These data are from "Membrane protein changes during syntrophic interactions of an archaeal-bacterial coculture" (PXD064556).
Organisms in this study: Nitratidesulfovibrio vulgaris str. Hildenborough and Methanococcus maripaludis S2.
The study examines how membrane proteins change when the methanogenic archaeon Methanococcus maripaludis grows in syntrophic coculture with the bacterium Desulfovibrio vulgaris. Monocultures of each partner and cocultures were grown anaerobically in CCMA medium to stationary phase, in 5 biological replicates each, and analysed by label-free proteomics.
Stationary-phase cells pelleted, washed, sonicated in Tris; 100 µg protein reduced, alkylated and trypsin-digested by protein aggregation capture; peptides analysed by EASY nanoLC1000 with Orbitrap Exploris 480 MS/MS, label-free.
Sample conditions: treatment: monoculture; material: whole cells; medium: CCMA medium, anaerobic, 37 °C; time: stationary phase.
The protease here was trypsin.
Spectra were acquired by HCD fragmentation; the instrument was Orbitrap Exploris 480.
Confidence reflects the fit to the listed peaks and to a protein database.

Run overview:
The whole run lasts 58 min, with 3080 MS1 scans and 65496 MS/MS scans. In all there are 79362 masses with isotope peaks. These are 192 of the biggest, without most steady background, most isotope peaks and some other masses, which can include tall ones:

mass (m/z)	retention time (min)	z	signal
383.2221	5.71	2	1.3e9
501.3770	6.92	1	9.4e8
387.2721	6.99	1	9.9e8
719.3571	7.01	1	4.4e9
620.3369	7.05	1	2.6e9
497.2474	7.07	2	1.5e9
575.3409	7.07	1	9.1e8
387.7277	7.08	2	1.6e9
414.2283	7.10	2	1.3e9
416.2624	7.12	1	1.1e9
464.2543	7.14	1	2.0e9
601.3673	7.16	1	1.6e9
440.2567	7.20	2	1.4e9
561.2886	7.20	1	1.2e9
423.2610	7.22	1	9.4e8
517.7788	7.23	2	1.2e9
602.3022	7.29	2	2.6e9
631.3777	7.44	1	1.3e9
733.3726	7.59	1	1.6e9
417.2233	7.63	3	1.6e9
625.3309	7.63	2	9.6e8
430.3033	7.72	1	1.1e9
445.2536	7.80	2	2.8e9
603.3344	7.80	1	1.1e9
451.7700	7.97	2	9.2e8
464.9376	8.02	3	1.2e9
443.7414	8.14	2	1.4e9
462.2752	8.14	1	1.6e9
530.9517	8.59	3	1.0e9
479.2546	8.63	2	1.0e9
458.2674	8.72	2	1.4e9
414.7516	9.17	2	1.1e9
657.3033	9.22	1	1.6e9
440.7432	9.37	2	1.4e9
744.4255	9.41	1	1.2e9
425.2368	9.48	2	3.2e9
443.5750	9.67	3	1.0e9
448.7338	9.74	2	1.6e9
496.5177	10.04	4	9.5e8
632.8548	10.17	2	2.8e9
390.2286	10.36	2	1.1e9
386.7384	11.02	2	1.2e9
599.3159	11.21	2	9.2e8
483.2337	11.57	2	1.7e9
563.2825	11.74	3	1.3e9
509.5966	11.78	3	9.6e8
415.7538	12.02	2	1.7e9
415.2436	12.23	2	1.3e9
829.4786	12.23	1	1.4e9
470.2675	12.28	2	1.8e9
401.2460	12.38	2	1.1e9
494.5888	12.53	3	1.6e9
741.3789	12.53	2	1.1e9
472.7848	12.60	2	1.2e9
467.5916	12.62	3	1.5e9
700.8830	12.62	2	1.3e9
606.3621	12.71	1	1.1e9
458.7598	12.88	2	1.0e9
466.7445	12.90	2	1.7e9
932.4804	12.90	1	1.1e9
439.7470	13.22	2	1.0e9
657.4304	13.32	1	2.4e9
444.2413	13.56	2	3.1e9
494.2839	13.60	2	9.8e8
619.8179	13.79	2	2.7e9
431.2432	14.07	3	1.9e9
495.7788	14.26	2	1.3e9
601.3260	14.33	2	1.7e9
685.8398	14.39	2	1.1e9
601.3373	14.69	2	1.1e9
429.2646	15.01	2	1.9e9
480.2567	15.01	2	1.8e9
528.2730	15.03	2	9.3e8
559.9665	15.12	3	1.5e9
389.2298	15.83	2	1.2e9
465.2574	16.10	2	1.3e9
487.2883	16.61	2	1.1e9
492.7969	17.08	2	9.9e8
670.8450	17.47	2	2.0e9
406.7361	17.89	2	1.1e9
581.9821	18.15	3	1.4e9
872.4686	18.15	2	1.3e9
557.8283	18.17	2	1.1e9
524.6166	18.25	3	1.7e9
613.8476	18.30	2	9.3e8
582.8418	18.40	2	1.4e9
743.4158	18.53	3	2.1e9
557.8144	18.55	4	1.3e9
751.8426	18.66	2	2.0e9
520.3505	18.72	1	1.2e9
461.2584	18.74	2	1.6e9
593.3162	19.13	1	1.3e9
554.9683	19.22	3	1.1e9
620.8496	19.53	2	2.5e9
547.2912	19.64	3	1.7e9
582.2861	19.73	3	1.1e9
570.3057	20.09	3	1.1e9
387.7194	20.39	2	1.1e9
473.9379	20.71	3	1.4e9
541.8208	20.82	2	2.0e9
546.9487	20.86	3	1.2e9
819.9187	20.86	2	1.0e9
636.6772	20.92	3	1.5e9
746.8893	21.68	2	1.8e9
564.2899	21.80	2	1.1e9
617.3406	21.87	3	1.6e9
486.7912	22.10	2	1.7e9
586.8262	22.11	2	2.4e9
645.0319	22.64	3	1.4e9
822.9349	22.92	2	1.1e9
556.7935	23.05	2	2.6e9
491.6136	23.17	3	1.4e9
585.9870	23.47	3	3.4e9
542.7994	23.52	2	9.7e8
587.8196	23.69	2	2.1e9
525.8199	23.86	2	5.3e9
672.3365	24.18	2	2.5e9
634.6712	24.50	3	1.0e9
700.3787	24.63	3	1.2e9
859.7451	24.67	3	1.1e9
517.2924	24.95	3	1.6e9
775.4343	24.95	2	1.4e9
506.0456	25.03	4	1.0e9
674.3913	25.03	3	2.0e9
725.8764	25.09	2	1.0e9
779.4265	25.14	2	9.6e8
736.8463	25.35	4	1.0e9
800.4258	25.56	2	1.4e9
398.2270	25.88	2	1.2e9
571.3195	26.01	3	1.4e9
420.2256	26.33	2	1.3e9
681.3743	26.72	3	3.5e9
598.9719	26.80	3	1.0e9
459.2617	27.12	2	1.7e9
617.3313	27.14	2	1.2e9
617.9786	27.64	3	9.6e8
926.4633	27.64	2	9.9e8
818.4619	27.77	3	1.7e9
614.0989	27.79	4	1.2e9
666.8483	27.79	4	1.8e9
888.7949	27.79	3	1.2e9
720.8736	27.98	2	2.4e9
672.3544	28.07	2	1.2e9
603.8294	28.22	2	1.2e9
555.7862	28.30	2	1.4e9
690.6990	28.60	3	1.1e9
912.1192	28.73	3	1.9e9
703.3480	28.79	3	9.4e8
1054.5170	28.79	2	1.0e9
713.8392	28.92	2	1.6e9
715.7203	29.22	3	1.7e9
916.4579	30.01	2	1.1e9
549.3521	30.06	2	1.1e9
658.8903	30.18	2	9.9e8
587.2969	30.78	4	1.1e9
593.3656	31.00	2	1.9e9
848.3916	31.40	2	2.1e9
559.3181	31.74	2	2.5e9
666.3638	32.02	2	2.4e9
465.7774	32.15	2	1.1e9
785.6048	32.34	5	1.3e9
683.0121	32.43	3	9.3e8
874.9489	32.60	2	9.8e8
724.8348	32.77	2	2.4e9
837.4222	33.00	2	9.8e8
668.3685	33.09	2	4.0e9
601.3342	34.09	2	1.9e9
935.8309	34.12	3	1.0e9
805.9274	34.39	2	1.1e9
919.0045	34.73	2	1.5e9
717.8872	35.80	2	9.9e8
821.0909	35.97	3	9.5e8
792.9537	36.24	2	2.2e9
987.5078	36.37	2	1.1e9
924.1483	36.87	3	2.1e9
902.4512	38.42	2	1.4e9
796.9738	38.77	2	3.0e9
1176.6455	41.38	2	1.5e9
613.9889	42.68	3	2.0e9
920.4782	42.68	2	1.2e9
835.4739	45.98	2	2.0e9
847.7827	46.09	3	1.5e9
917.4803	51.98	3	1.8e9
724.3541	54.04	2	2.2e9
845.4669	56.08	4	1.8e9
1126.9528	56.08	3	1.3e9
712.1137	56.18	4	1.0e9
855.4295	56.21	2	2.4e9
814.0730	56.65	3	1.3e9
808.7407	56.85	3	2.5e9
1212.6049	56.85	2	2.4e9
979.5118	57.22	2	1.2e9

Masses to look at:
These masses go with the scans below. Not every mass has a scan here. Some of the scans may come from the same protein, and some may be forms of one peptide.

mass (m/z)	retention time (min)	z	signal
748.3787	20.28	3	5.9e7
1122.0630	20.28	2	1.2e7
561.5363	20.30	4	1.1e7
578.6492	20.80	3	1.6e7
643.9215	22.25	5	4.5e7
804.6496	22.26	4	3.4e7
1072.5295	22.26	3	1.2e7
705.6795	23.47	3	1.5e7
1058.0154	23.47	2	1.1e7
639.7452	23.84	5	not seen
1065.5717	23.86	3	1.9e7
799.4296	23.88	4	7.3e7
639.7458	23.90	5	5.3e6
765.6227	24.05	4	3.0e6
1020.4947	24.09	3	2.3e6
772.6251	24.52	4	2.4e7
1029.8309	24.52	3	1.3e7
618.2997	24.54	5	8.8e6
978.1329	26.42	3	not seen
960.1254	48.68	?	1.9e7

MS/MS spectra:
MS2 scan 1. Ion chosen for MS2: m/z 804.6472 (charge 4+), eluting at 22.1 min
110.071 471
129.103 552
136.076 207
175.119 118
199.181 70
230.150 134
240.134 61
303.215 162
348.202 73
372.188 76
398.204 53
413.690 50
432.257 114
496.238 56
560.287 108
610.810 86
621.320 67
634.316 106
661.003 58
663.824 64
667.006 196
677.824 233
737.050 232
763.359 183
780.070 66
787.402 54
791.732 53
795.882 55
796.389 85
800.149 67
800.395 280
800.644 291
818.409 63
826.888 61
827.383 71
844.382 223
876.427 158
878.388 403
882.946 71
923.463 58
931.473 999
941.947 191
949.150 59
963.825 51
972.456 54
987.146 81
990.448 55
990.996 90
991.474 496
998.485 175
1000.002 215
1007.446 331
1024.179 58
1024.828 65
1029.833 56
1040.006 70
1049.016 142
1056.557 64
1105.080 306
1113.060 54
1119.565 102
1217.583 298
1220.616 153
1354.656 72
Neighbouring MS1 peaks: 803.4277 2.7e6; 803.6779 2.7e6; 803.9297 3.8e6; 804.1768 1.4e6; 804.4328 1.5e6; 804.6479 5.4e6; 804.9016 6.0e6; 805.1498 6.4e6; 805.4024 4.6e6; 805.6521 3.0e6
Peak identities: 110.071 is imm(H); 136.076 is imm(Y); 175.119 is y1+; 230.150 is TK internal; 240.134 is b2-NH3+; 303.215 is y2+; 348.202 is PIH internal; 372.188 is b3+; 398.204 is PSNV internal; 413.690 is b8-H2O++; 432.257 is y3+; 496.238 is y8++; 560.287 is y9++; 610.810 is y10++; 621.320 is y16+++; 634.316 is y5+; 667.006 is y17+++; 677.824 is b12++; 737.050 is y19+++; 763.359 is y6+; 780.070 is b21+++; 800.149 is p-H2O++++; 800.395 is p-NH3++++; 800.644 is p-NH3++++ isotope; 818.409 is b22+++; 826.888 is b15++; 827.383 is b15++ isotope; 844.382 is b8+; 876.427 is b16++; 878.388 is y7+; 882.946 is y15++; 931.473 is y16++; 941.947 is b17++; 987.146 is y26+++; 990.996 is y17-H2O++; 991.474 is y8+; 998.485 is b18++; 1000.002 is y17++; 1007.446 is b9+; 1029.833 is y27+++; 1040.006 is b19-H2O++; 1049.016 is b19++; 1105.080 is y19++; 1113.060 is b20++; 1119.565 is y9+; 1217.583 is b11+; 1220.616 is y10+; 1354.656 is b12+
ID: KQDGNETAYPIHPSNVMITKLDESDEKR [99%]
Protein: Large ribosomal subunit protein uL24 (rpl24, Q6LXE2)

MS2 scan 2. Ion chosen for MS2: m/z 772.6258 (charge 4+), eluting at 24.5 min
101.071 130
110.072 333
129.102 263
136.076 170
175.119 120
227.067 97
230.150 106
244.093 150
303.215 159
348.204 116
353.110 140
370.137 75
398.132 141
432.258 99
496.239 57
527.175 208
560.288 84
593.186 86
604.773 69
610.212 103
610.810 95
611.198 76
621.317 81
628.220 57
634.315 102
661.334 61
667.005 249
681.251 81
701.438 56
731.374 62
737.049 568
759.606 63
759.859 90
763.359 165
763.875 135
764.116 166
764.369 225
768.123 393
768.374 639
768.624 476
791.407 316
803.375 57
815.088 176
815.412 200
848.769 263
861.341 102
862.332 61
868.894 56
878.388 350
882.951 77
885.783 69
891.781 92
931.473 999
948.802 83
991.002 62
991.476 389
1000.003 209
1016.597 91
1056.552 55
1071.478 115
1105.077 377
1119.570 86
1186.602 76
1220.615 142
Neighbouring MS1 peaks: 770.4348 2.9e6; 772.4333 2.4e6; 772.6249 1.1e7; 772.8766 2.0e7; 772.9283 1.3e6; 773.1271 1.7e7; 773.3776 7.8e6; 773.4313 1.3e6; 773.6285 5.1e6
Against scan 1, the neutral mass is about 128.09 Da lighter. Recurring here: scan 1's y10++, y15++, y16++, y16+++, y17++, y17+++, y19++ and y19+++.
Peak identities: 101.071 is a1+; 110.072 is imm(H); 136.076 is imm(Y); 175.119 is y1+; 227.067 is b2-NH3+; 230.150 is TK internal; 244.093 is b2+; 303.215 is y2+; 348.204 is PIH internal; 398.132 is b4-NH3+; 432.258 is y3+; 496.239 is y8++; 527.175 is b5-NH3+; 560.288 is y9++; 604.773 is b11-H2O++; 610.810 is y10++; 621.317 is y16+++; 628.220 is b6-NH3+; 634.315 is y5+; 667.005 is y17+++; 737.049 is y19+++; 763.359 is y6+; 768.123 is p-H2O++++; 768.374 is p-NH3++++; 768.624 is p-NH3++++ isotope; 791.407 is y20+++; 803.375 is b15-H2O++; 815.088 is y21+++; 848.769 is y22+++; 861.341 is b8-H2O+; 862.332 is b8-NH3+; 868.894 is b16-H2O++; 878.388 is y7+; 882.951 is y15++; 891.781 is y23+++; 931.473 is y16++; 948.802 is y25+++; 991.002 is y17-H2O++; 991.476 is y8+; 1000.003 is y17++; 1056.552 is y18++; 1071.478 is b10-H2O+; 1105.077 is y19++; 1119.570 is y9+; 1186.602 is y20++; 1220.615 is y10+
ID: QDGNETAYPIHPSNVMITKLDESDEKR [99%]
Protein: Large ribosomal subunit protein uL24 (rpl24, Q6LXE2)

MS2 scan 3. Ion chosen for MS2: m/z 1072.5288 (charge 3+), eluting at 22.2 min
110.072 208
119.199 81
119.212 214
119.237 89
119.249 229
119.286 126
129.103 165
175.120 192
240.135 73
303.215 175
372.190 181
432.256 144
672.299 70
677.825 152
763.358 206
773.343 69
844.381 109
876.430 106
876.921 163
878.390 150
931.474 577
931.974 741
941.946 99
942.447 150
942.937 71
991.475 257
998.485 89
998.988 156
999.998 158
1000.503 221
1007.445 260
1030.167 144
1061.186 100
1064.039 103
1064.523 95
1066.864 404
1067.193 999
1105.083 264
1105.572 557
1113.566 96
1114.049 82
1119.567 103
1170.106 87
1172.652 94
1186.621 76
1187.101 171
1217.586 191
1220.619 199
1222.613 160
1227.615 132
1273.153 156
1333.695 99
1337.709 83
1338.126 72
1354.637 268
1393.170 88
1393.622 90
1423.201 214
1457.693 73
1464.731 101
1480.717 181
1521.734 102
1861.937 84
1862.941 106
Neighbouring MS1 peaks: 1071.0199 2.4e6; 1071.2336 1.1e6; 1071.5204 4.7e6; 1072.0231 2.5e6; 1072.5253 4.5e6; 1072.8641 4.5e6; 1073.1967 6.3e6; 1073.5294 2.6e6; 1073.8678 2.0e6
Same neutral mass as scan 1, in a different charge state and at about the same time. Shared peaks include that scan's y6+, y7+, y8+, y9+, y10+, y16++, y17++ and y19++.
Peak identities: 110.072 is imm(H); 175.120 is y1+; 240.135 is b2-NH3+; 303.215 is y2+; 372.190 is b3+; 432.256 is y3+; 672.299 is b6+; 677.825 is b12++; 763.358 is y6+; 773.343 is b7+; 844.381 is b8+; 876.430 is b16++; 878.390 is y7+; 931.474 is y16++; 931.974 is y16++ isotope; 941.946 is b17++; 942.447 is b17++ isotope; 991.475 is y8+; 998.485 is b18++; 998.988 is b18++ isotope; 999.998 is y17++; 1000.503 is y17++ isotope; 1007.445 is b9+; 1066.864 is p-NH3+++; 1067.193 is p-NH3+++ isotope; 1105.083 is y19++; 1119.567 is y9+; 1186.621 is y20++; 1217.586 is b11+; 1220.619 is y10+; 1333.695 is y11+; 1354.637 is b12+; 1464.731 is y12+; 1861.937 is y16+; 1862.941 is y16+ isotope
ID: KQDGNETAYPIHPSNVMITKLDESDEKR [99%]
Protein: Large ribosomal subunit protein uL24 (rpl24, Q6LXE2)

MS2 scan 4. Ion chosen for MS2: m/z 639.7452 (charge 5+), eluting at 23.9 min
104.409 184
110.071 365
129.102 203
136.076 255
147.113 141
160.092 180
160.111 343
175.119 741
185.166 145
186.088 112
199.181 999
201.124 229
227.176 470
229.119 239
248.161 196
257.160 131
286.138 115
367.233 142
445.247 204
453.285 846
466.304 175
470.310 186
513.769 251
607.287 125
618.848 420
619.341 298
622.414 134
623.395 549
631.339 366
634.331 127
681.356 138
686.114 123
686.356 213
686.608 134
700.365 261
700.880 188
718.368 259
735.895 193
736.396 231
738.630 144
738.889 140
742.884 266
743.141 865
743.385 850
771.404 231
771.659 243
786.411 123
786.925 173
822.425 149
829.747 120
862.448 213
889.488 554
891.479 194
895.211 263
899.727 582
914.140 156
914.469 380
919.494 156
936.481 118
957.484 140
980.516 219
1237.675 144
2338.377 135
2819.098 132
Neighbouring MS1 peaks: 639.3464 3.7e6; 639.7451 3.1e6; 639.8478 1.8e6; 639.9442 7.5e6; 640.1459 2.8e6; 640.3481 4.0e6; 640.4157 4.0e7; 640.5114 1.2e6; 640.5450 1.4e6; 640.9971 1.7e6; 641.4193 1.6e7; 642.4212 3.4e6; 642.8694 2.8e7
Peak identities: 110.071 is imm(H); 129.102 is y1-H2O+; 136.076 is imm(Y); 147.113 is y1+; 199.181 is a2+; 227.176 is b2+; 248.161 is y2+; 286.138 is VEG internal; 445.247 is y8++; 470.310 is VNKK internal; 513.769 is y9++; 618.848 is y11++; 700.365 is y12++; 735.895 is y13++; 736.396 is y13++ isotope; 786.411 is y14++; 889.488 is y8+; 914.140 is y25+++; 914.469 is y25+++ isotope; 936.481 is y17++
ID: IIVEGVVNKKQDGNETAYPIHPSNVMITK [90%]
Protein: Large ribosomal subunit protein uL24 (rpl24, Q6LXE2)

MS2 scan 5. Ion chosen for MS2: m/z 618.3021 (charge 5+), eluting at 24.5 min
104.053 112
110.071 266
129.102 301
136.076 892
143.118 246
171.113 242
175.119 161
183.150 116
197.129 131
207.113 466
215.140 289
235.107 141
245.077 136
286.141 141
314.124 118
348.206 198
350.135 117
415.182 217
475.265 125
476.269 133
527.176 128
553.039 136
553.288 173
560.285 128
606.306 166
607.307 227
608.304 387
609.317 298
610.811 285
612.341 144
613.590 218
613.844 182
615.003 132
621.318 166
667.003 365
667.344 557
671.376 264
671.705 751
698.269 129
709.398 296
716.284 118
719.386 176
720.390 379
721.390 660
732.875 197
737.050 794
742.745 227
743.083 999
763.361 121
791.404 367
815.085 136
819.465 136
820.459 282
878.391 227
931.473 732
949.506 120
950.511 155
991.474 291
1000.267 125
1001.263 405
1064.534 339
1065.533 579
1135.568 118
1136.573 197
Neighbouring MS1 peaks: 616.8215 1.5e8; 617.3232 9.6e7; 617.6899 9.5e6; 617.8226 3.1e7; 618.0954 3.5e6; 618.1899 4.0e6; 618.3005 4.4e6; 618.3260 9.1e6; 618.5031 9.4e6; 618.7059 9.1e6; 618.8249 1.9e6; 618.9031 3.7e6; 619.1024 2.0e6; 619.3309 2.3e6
The same neutral mass as scan 2, at another charge and at about the same time. The peaks in common include that scan's y9++, y10++, y16++, y16+++, y17+++, y19+++, y20+++ and y21+++.
Peak identities: 104.053 is imm(M); 110.071 is imm(H); 136.076 is imm(Y); 175.119 is y1+; 348.206 is PIH internal; 527.176 is b5-NH3+; 560.285 is y9++; 610.811 is y10++; 621.318 is y16+++; 667.003 is y17+++; 716.284 is b7+; 732.875 is y12++; 737.050 is y19+++; 763.361 is y6+; 791.404 is y20+++; 815.085 is y21+++; 878.391 is y7+; 931.473 is y16++; 991.474 is y8+
ID: QDGNETAYPIHPSNVMITKLDESDEKR [99%]
Protein: Large ribosomal subunit protein uL24 (rpl24, Q6LXE2)
Likely interfering peptide: VADEVLMNSVR [z=2] - 171.113 is b2+; 286.141 is b3+; 415.182 is b4+; 475.265 is y4+; 606.306 is y5+; 719.386 is y6+

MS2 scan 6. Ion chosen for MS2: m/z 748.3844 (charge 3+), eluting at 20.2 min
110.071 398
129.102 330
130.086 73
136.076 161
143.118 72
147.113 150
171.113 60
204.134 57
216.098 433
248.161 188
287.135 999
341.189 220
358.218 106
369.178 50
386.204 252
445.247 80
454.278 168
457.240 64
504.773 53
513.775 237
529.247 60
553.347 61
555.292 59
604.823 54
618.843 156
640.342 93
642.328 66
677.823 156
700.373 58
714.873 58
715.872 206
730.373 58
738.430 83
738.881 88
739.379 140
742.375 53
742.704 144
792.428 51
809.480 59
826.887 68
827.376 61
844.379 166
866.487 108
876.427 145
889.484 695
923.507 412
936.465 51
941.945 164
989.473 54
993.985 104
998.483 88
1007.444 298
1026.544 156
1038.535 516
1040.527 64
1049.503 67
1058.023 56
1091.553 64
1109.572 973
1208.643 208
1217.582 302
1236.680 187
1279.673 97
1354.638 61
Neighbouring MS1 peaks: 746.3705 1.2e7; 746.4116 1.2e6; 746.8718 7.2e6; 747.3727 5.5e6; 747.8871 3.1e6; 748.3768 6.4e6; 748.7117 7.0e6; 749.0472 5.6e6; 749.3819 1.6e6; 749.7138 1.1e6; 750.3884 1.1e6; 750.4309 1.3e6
Relative to scan 4, the neutral mass is about 951.56 Da lighter. Shared peaks include that scan's y1+, y2+, y8+, y8++, y9++, y11++, y12++ and y17++.
Peak identities: 110.071 is imm(H); 129.102 is y1-H2O+; 130.086 is y1-NH3+; 136.076 is imm(Y); 147.113 is y1+; 248.161 is y2+; 445.247 is y8++; 504.773 is y9-H2O++; 513.775 is y9++; 529.247 is PSNVM internal; 618.843 is y11++; 642.328 is PSNVMI internal; 677.823 is b12++; 700.373 is y12++; 742.375 is p-H2O+++; 742.704 is p-NH3+++; 792.428 is y7+; 826.887 is b15++; 844.379 is b8+; 876.427 is b16++; 889.484 is y8+; 936.465 is y17++; 941.945 is b17++; 989.473 is b18-H2O++; 993.985 is y18++; 998.483 is b18++; 1007.444 is b9+; 1026.544 is y9+; 1049.503 is y19-NH3++; 1058.023 is y19++; 1217.582 is b11+; 1236.680 is y11+; 1354.638 is b12+
ID: KQDGNETAYPIHPSNVMITK [90%]
Protein: Large ribosomal subunit protein uL24 (rpl24, Q6LXE2)

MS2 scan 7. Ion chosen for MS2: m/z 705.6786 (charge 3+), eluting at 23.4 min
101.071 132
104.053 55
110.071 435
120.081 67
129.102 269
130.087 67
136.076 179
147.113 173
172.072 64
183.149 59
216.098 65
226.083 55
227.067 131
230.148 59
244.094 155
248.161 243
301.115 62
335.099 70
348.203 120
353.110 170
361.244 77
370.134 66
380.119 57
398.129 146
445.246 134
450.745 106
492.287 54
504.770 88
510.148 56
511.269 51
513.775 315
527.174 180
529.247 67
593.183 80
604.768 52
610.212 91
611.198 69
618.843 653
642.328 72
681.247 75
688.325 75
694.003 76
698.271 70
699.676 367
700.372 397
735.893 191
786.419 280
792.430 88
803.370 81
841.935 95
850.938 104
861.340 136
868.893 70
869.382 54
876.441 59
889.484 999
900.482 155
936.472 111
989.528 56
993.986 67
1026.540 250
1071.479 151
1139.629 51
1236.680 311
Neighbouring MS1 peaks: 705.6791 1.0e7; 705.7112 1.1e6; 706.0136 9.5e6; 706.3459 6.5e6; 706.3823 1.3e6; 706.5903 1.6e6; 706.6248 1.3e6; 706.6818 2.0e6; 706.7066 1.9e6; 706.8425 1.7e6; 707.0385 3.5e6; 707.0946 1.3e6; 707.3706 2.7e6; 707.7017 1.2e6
Relative to scan 6, the neutral mass is about 128.12 Da lighter. Shared peaks include scan 6's y8++, y9+, y9++, y11+, y11++, y12++, y17++ and y18++.
Peak identities: 101.071 is a1+; 104.053 is imm(M); 110.071 is imm(H); 129.102 is y1-H2O+; 130.087 is y1-NH3+; 136.076 is imm(Y); 147.113 is y1+; 172.072 is GN internal; 216.098 is a2+; 226.083 is b2-H2O+; 227.067 is b2-NH3+; 230.148 is y2-H2O+; 244.094 is b2+; 248.161 is y2+; 301.115 is b3+; 348.203 is PIH internal; 361.244 is y3+; 398.129 is b4-NH3+; 445.246 is y8++; 492.287 is y4+; 504.770 is y9-H2O++; 511.269 is YPIH internal; 513.775 is y9++; 527.174 is b5-NH3+; 529.247 is PSNVM internal; 604.768 is b11-H2O++; 618.843 is y11++; 642.328 is PSNVMI internal; 698.271 is b7-H2O+; 699.676 is p-H2O+++; 700.372 is y12++; 735.893 is y13++; 786.419 is y14++; 792.430 is y7+; 803.370 is b15-H2O++; 841.935 is y15-H2O++; 850.938 is y15++; 861.340 is b8-H2O+; 868.893 is b16-H2O++; 869.382 is b16-NH3++; 889.484 is y8+; 936.472 is y17++; 993.986 is y18++; 1026.540 is y9+; 1071.479 is b10-H2O+; 1139.629 is y10+; 1236.680 is y11+
ID: QDGNETAYPIHPSNVMITK [99%]
Protein: Large ribosomal subunit protein uL24 (rpl24, Q6LXE2)

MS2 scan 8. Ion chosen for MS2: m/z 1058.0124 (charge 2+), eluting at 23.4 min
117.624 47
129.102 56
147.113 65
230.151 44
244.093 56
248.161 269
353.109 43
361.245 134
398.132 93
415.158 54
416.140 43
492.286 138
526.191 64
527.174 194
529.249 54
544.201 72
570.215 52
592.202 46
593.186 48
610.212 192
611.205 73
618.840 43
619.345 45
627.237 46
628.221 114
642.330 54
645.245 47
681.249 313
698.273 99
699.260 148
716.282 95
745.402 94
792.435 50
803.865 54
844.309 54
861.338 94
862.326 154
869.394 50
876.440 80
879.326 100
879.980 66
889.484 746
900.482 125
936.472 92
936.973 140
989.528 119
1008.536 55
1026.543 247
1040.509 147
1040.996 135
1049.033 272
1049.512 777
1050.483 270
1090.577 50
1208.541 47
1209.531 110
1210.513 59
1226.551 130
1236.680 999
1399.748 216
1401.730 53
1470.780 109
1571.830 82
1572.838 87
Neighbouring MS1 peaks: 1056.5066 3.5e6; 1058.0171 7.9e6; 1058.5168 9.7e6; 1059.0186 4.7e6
Same neutral mass as scan 7, in a different charge state and at about the same time. The peaks in common include that scan's y3+, y4+, y7+, y8+, y9+, y11+, y11++ and y17++.
Peak identities: 129.102 is y1-H2O+; 147.113 is y1+; 230.151 is y2-H2O+; 244.093 is b2+; 248.161 is y2+; 361.245 is y3+; 398.132 is b4-NH3+; 415.158 is b4+; 416.140 is DGNE internal; 492.286 is y4+; 526.191 is b5-H2O+; 527.174 is b5-NH3+; 529.249 is PSNVM internal; 544.201 is b5+; 618.840 is y11++; 619.345 is y11++ isotope; 627.237 is b6-H2O+; 628.221 is b6-NH3+; 642.330 is PSNVMI internal; 645.245 is b6+; 698.273 is b7-H2O+; 699.260 is b7-NH3+; 716.282 is b7+; 792.435 is y7+; 803.865 is b15-NH3++; 861.338 is b8-H2O+; 862.326 is b8-NH3+; 889.484 is y8+; 936.472 is y17++; 936.973 is y17++ isotope; 1008.536 is y9-H2O+; 1026.543 is y9+; 1208.541 is b11-H2O+; 1209.531 is b11-NH3+; 1226.551 is b11+; 1236.680 is y11+; 1399.748 is y12+; 1470.780 is y13+; 1571.830 is y14+; 1572.838 is y14+ isotope
ID: QDGNETAYPIHPSNVMITK [99%]
Protein: Large ribosomal subunit protein uL24 (rpl24, Q6LXE2)

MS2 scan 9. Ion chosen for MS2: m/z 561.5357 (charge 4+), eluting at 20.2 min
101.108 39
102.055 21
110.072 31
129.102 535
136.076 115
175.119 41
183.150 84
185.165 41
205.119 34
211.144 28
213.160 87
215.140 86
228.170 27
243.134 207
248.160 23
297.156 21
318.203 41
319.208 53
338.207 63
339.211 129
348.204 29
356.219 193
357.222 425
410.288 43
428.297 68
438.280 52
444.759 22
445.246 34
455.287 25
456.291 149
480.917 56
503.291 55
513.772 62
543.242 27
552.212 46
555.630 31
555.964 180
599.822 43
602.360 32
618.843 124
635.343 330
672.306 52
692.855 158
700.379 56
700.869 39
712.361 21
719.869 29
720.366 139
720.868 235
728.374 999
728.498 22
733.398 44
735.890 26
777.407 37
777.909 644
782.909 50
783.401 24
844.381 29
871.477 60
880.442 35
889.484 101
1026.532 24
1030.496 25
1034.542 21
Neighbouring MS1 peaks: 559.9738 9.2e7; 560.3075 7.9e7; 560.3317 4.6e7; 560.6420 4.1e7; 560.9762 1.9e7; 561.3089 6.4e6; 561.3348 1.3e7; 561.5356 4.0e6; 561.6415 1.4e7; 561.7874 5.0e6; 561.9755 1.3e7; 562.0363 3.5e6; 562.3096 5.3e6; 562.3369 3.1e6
The same neutral mass as scan 6, at another charge and at about the same time. Recurring here: that scan's b8+, y2+, y8+, y8++, y9+, y9++, y11++ and y12++.
Peak identities: 101.108 is a1+; 102.055 is imm(E); 110.072 is imm(H); 129.102 is y1-H2O+; 136.076 is imm(Y); 248.160 is y2+; 348.204 is PIH internal; 445.246 is y8++; 513.772 is y9++; 543.242 is b5+; 618.843 is y11++; 672.306 is b6+; 700.379 is y12++; 735.890 is y13++; 777.407 is y14-H2O++; 777.909 is y14-NH3++; 844.381 is b8+; 871.477 is y8-H2O+; 889.484 is y8+; 1026.532 is y9+
ID: KQDGNETAYPIHPSNVMITK [90%]
Protein: Large ribosomal subunit protein uL24 (rpl24, Q6LXE2)

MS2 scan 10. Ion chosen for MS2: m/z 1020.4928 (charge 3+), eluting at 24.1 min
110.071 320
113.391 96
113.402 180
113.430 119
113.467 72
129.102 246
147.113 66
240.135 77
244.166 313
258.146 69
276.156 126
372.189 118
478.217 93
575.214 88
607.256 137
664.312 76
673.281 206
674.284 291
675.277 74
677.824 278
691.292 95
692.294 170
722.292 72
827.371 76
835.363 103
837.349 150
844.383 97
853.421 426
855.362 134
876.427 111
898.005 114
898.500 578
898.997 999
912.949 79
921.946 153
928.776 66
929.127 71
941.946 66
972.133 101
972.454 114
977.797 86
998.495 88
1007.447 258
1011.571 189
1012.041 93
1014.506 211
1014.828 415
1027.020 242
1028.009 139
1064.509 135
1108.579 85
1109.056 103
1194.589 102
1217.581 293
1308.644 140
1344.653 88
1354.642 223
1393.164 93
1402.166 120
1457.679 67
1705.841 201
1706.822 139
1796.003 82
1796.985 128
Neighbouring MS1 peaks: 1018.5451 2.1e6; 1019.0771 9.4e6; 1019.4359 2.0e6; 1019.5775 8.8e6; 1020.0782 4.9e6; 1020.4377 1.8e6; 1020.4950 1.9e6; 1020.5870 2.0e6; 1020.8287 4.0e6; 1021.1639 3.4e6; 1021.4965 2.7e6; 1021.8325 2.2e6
Relative to scan 1, the neutral mass is about 156.10 Da lighter. Shared peaks include that scan's b8+, b9+, b11+, b12+, b12++, b16++, b17++ and b18++. Shifted by that mass: that scan's y2+ to 147.113 (y1+ here), y3+ to 276.156 (y2+ here), y5+ to 478.217 (y4+ here), y6+ to 607.256 (y5+ here), y7+ to 722.292 (y6+ here).
Peak identities: 110.071 is imm(H); 129.102 is y1-H2O+; 147.113 is y1+; 240.135 is b2-NH3+; 258.146 is y2-H2O+; 276.156 is y2+; 372.189 is b3+; 478.217 is y4+; 607.256 is y5+; 677.824 is b12++; 722.292 is y6+; 835.363 is y7+; 844.383 is b8+; 853.421 is y15++; 876.427 is b16++; 912.949 is y16-H2O++; 921.946 is y16++; 941.946 is b17++; 977.797 is y26+++; 998.495 is b18++; 1007.447 is b9+; 1014.506 is p-H2O+++; 1014.828 is p-NH3+++; 1027.020 is y18++; 1064.509 is y9+; 1194.589 is y21++; 1217.581 is b11+; 1308.644 is y11+; 1344.653 is y24++; 1354.642 is b12+; 1393.164 is y25-H2O++; 1402.166 is y25++; 1457.679 is y26-NH3++; 1705.841 is y15+
ID: KQDGNETAYPIHPSNVMITKLDESDEK [99%]
Protein: Large ribosomal subunit protein uL24 (rpl24, Q6LXE2)

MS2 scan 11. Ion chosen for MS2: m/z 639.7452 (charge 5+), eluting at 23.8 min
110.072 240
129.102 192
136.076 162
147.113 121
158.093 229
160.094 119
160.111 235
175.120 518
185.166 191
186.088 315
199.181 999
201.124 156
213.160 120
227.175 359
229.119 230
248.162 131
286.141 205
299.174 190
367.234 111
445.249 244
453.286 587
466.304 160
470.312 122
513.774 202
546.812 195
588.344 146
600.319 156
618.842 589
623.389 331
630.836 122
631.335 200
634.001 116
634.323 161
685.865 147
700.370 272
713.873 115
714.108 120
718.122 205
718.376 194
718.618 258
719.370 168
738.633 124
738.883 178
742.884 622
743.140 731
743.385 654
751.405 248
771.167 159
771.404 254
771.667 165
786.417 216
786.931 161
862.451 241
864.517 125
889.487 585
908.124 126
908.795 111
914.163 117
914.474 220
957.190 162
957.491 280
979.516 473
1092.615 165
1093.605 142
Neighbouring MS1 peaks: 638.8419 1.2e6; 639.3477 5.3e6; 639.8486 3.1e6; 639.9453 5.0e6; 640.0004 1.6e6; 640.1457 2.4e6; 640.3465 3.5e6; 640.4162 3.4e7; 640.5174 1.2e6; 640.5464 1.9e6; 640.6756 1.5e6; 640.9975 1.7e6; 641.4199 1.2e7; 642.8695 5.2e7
Same precursor as scan 4 and at about the same time. The peaks in common include scan 4's y1+, y2+, y8+, y8++, y9++, y11++, y12++ and y14++.
Peak identities: 110.072 is imm(H); 129.102 is y1-H2O+; 136.076 is imm(Y); 147.113 is y1+; 199.181 is a2+; 227.175 is b2+; 248.162 is y2+; 286.141 is VEG internal; 445.249 is y8++; 470.312 is VNKK internal; 513.774 is y9++; 618.842 is y11++; 700.370 is y12++; 786.417 is y14++; 889.487 is y8+
ID: IIVEGVVNKKQDGNETAYPIHPSNVMITK [90%]
Protein: Large ribosomal subunit protein uL24 (rpl24, Q6LXE2)

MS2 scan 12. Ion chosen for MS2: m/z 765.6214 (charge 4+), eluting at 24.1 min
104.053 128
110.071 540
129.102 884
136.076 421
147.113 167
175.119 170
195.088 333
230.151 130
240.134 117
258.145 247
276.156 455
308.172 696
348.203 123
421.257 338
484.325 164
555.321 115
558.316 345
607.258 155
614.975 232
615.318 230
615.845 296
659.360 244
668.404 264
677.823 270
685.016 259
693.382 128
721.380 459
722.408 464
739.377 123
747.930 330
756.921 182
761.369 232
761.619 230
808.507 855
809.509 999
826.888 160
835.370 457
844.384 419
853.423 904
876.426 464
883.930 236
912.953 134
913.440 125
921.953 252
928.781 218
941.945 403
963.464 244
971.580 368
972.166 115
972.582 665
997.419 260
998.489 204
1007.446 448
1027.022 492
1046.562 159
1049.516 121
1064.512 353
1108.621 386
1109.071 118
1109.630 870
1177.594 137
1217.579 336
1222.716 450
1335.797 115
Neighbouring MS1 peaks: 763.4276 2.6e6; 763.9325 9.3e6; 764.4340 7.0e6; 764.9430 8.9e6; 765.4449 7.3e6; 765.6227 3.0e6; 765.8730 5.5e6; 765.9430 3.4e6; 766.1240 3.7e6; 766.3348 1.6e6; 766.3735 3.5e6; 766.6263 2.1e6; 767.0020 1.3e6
The same neutral mass as scan 10, in a different charge state and at about the same time. The peaks in common include that scan's y1+, y2+, y5+, y7+, y9+, y15++, y16++ and y18++.
Peak identities: 104.053 is imm(M); 110.071 is imm(H); 129.102 is y1-H2O+; 136.076 is imm(Y); 147.113 is y1+; 230.151 is TK internal; 240.134 is b2-NH3+; 258.145 is y2-H2O+; 276.156 is y2+; 348.203 is PIH internal; 607.258 is y5+; 614.975 is y16+++; 677.823 is b12++; 685.016 is y18+++; 739.377 is y19+++; 826.888 is b15++; 835.370 is y7+; 844.384 is b8+; 853.423 is y15++; 876.426 is b16++; 912.953 is y16-H2O++; 913.440 is y16-NH3++; 921.953 is y16++; 928.781 is b25+++; 941.945 is b17++; 963.464 is y8+; 998.489 is b18++; 1007.446 is b9+; 1027.022 is y18++; 1064.512 is y9+; 1177.594 is y10+; 1217.579 is b11+
ID: KQDGNETAYPIHPSNVMITKLDESDEK [99%]
Protein: Large ribosomal subunit protein uL24 (rpl24, Q6LXE2)
Likely interfering peptide: GHLLHYPQVPLVR [z=2] - 175.119 is y1+; 195.088 is b2+; 308.172 is b3+; 421.257 is b4+; 484.325 is y4+; 558.316 is b5+; 721.380 is b6+; 808.507 is y7+

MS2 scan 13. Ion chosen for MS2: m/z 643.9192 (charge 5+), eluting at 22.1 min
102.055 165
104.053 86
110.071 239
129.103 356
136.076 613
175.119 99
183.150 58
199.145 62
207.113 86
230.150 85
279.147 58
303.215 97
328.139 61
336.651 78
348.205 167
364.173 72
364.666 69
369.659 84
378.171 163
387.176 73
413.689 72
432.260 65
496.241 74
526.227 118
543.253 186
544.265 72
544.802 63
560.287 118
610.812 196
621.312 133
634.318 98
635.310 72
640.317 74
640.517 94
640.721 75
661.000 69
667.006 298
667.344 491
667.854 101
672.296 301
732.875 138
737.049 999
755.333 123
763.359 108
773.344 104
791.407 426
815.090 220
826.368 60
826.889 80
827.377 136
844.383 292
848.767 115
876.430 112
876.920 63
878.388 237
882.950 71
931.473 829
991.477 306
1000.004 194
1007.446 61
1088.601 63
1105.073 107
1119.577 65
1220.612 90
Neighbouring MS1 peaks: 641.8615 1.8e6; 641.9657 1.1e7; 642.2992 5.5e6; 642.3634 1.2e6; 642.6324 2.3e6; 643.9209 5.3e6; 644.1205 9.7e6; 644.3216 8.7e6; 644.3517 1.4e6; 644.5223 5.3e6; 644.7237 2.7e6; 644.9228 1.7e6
The same neutral mass as scan 1, in a different charge state and at about the same time. The peaks in common include that scan's y10++, y15++, y16++, y16+++, y17++, y17+++, y19++ and y19+++.
Peak identities: 102.055 is imm(E); 104.053 is imm(M); 110.071 is imm(H); 136.076 is imm(Y); 175.119 is y1+; 230.150 is TK internal; 303.215 is y2+; 328.139 is b6-NH3++; 336.651 is b6++; 348.205 is PIH internal; 378.171 is b7-H2O++; 387.176 is b7++; 413.689 is b8-H2O++; 432.260 is y3+; 496.241 is y8++; 526.227 is b5-NH3+; 543.253 is b5+; 560.287 is y9++; 610.812 is y10++; 621.312 is y16+++; 634.318 is y5+; 640.317 is p-H2O^5; 640.517 is p-NH3^5; 640.721 is p-NH3^5 isotope; 667.006 is y17+++; 667.344 is y17+++ isotope; 672.296 is b6+; 732.875 is y12++; 737.049 is y19+++; 755.333 is b7-H2O+; 763.359 is y6+; 773.344 is b7+; 791.407 is y20+++; 815.090 is y21+++; 826.368 is b8-H2O+; 826.889 is b15++; 844.383 is b8+; 848.767 is y22+++; 876.430 is b16++; 878.388 is y7+; 882.950 is y15++; 931.473 is y16++; 991.477 is y8+; 1000.004 is y17++; 1007.446 is b9+; 1105.073 is y19++; 1119.577 is y9+; 1220.612 is y10+
ID: KQDGNETAYPIHPSNVMITKLDESDEKR [99%]
Protein: Large ribosomal subunit protein uL24 (rpl24, Q6LXE2)

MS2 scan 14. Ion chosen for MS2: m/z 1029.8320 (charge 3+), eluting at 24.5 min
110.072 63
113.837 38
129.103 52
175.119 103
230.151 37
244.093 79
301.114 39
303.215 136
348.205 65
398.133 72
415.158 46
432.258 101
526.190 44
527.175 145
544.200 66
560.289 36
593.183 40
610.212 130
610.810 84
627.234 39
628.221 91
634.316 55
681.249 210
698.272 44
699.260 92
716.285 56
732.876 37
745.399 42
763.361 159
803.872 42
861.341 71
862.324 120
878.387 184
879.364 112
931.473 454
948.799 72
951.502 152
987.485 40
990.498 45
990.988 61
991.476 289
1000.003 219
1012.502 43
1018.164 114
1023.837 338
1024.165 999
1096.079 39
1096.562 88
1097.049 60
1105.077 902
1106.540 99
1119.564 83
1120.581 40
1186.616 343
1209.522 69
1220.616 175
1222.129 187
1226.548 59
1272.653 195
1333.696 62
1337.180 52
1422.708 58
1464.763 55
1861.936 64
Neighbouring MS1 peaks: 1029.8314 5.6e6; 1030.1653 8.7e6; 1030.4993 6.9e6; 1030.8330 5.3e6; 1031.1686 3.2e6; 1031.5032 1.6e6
Same neutral mass as scan 5, at another charge and at about the same time. Shared peaks include scan 5's y1+, y6+, y7+, y8+, y9++, y10++, y12++ and y16++.
Peak identities: 110.072 is imm(H); 175.119 is y1+; 230.151 is TK internal; 244.093 is b2+; 301.114 is b3+; 303.215 is y2+; 348.205 is PIH internal; 398.133 is b4-NH3+; 415.158 is b4+; 432.258 is y3+; 526.190 is b5-H2O+; 527.175 is b5-NH3+; 544.200 is b5+; 560.289 is y9++; 610.810 is y10++; 627.234 is b6-H2O+; 628.221 is b6-NH3+; 634.316 is y5+; 698.272 is b7-H2O+; 699.260 is b7-NH3+; 716.285 is b7+; 732.876 is y12++; 763.361 is y6+; 803.872 is b15-NH3++; 861.341 is b8-H2O+; 862.324 is b8-NH3+; 878.387 is y7+; 879.364 is b8+; 931.473 is y16++; 948.799 is y25+++; 990.988 is y17-H2O++; 991.476 is y8+; 1000.003 is y17++; 1023.837 is p-H2O+++; 1024.165 is p-NH3+++; 1096.079 is y19-H2O++; 1096.562 is b20-H2O++; 1097.049 is b20-NH3++; 1105.077 is y19++; 1119.564 is y9+; 1186.616 is y20++; 1209.522 is b11-NH3+; 1220.616 is y10+; 1222.129 is y21++; 1226.548 is b11+; 1272.653 is y22++; 1333.696 is y11+; 1337.180 is y23++; 1422.708 is y25++; 1464.763 is y12+; 1861.936 is y16+
ID: QDGNETAYPIHPSNVMITKLDESDEKR [99%]
Protein: Large ribosomal subunit protein uL24 (rpl24, Q6LXE2)

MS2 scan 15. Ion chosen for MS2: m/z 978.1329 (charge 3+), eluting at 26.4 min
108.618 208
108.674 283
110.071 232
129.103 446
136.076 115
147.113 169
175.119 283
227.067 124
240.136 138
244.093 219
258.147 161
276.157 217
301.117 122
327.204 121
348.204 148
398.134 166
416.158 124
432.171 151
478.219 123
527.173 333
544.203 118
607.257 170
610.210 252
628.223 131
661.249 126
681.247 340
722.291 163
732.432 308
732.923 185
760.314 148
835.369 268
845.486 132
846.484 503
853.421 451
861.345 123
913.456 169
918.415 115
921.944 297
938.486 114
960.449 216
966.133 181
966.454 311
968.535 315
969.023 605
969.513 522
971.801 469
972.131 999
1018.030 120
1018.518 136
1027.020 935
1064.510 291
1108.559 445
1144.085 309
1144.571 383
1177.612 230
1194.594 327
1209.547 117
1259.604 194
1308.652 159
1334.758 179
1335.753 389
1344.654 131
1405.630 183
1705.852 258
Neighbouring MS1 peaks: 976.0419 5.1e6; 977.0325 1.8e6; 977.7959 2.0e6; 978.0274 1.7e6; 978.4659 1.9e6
Peak identities: 110.071 is imm(H); 129.103 is y1-H2O+; 136.076 is imm(Y); 147.113 is y1+; 227.067 is b2-NH3+; 244.093 is b2+; 258.147 is y2-H2O+; 276.157 is y2+; 301.117 is b3+; 348.204 is PIH internal; 398.134 is b4-NH3+; 478.219 is y4+; 527.173 is b5-NH3+; 544.203 is b5+; 607.257 is y5+; 628.223 is b6-NH3+; 722.291 is y6+; 835.369 is y7+; 853.421 is y15++; 861.345 is b8-H2O+; 913.456 is y16-NH3++; 921.944 is y16++; 971.801 is p-H2O+++; 972.131 is p-NH3+++; 1018.030 is y18-H2O++; 1018.518 is y18-NH3++; 1027.020 is y18++; 1064.510 is y9+; 1108.559 is y19++; 1144.085 is y20++; 1177.612 is y10+; 1194.594 is y21++; 1209.547 is b11-NH3+; 1308.652 is y11+; 1344.654 is y24++; 1705.852 is y15+
ID: QDGNETAYPIHPSNVMITKLDESDEK as its M+1 isotope [99%]
Protein: Large ribosomal subunit protein uL24 (rpl24, Q6LXE2)

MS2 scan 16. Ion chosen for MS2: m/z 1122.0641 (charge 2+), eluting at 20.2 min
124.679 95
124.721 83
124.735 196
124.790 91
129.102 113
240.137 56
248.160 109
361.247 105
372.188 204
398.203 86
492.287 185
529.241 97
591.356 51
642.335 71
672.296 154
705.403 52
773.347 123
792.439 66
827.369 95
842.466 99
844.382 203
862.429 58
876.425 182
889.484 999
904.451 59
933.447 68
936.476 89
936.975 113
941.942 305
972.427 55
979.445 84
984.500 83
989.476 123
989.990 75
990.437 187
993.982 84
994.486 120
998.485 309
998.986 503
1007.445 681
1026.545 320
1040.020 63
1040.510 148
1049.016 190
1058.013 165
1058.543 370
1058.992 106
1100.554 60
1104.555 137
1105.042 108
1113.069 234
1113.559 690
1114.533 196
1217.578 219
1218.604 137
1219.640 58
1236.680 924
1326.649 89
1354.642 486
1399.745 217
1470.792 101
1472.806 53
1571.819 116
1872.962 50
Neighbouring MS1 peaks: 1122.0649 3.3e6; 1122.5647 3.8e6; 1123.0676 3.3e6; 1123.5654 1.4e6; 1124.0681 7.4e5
The same neutral mass as scan 9, in a different charge state and at about the same time. Recurring here: that scan's b6+, b8+, y2+, y8+ and y9+.
Peak identities: 129.102 is y1-H2O+; 240.137 is b2-NH3+; 248.160 is y2+; 361.247 is y3+; 372.188 is b3+; 398.203 is PSNV internal; 492.287 is y4+; 591.356 is y5+; 672.296 is b6+; 705.403 is y6+; 773.347 is b7+; 792.439 is y7+; 844.382 is b8+; 876.425 is b16++; 889.484 is y8+; 936.476 is y17++; 936.975 is y17++ isotope; 941.942 is b17++; 979.445 is a9+; 989.476 is b18-H2O++; 993.982 is y18++; 994.486 is y18++ isotope; 998.485 is b18++; 998.986 is b18++ isotope; 1007.445 is b9+; 1026.545 is y9+; 1040.020 is b19-H2O++; 1040.510 is b19-NH3++; 1049.016 is b19++; 1058.013 is y19++; 1113.069 is p-H2O++; 1113.559 is p-NH3++; 1217.578 is b11+; 1219.640 is y11-NH3+; 1236.680 is y11+; 1326.649 is a12+; 1354.642 is b12+; 1399.745 is y12+; 1470.792 is y13+; 1571.819 is y14+
ID: KQDGNETAYPIHPSNVMITK [99%]
Protein: Large ribosomal subunit protein uL24 (rpl24, Q6LXE2)

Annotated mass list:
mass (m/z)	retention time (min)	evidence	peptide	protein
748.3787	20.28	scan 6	KQDGNETAYPIHPSNVMITK	rpl24
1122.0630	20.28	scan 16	KQDGNETAYPIHPSNVMITK	rpl24
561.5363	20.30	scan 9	KQDGNETAYPIHPSNVMITK	rpl24
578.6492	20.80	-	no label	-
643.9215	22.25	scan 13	KQDGNETAYPIHPSNVMITKLDESDEKR	rpl24
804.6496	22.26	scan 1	KQDGNETAYPIHPSNVMITKLDESDEKR	rpl24
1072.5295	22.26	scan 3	KQDGNETAYPIHPSNVMITKLDESDEKR	rpl24
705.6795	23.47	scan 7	QDGNETAYPIHPSNVMITK	rpl24
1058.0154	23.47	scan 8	QDGNETAYPIHPSNVMITK	rpl24
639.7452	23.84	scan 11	IIVEGVVNKKQDGNETAYPIHPSNVMITK	rpl24
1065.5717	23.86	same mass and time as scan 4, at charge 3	IIVEGVVNKKQDGNETAYPIHPSNVMITK	rpl24
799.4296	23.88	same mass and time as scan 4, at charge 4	IIVEGVVNKKQDGNETAYPIHPSNVMITK	rpl24
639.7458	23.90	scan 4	IIVEGVVNKKQDGNETAYPIHPSNVMITK	rpl24
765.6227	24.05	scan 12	KQDGNETAYPIHPSNVMITKLDESDEK	rpl24
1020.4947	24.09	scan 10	KQDGNETAYPIHPSNVMITKLDESDEK	rpl24
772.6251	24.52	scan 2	QDGNETAYPIHPSNVMITKLDESDEKR	rpl24
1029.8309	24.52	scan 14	QDGNETAYPIHPSNVMITKLDESDEKR	rpl24
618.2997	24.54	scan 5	QDGNETAYPIHPSNVMITKLDESDEKR	rpl24
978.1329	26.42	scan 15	QDGNETAYPIHPSNVMITKLDESDEK as its M+1 isotope	rpl24
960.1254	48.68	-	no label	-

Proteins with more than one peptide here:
- Scans 1, 2, 3, 4, 5, 6, 7, 8, 9, 10, 11, 12, 13, 14, 15 and 16: 7 peptides of Large ribosomal subunit protein uL24 (rpl24, Q6LXE2). These scans cover residues 77-113 of its 119 residues.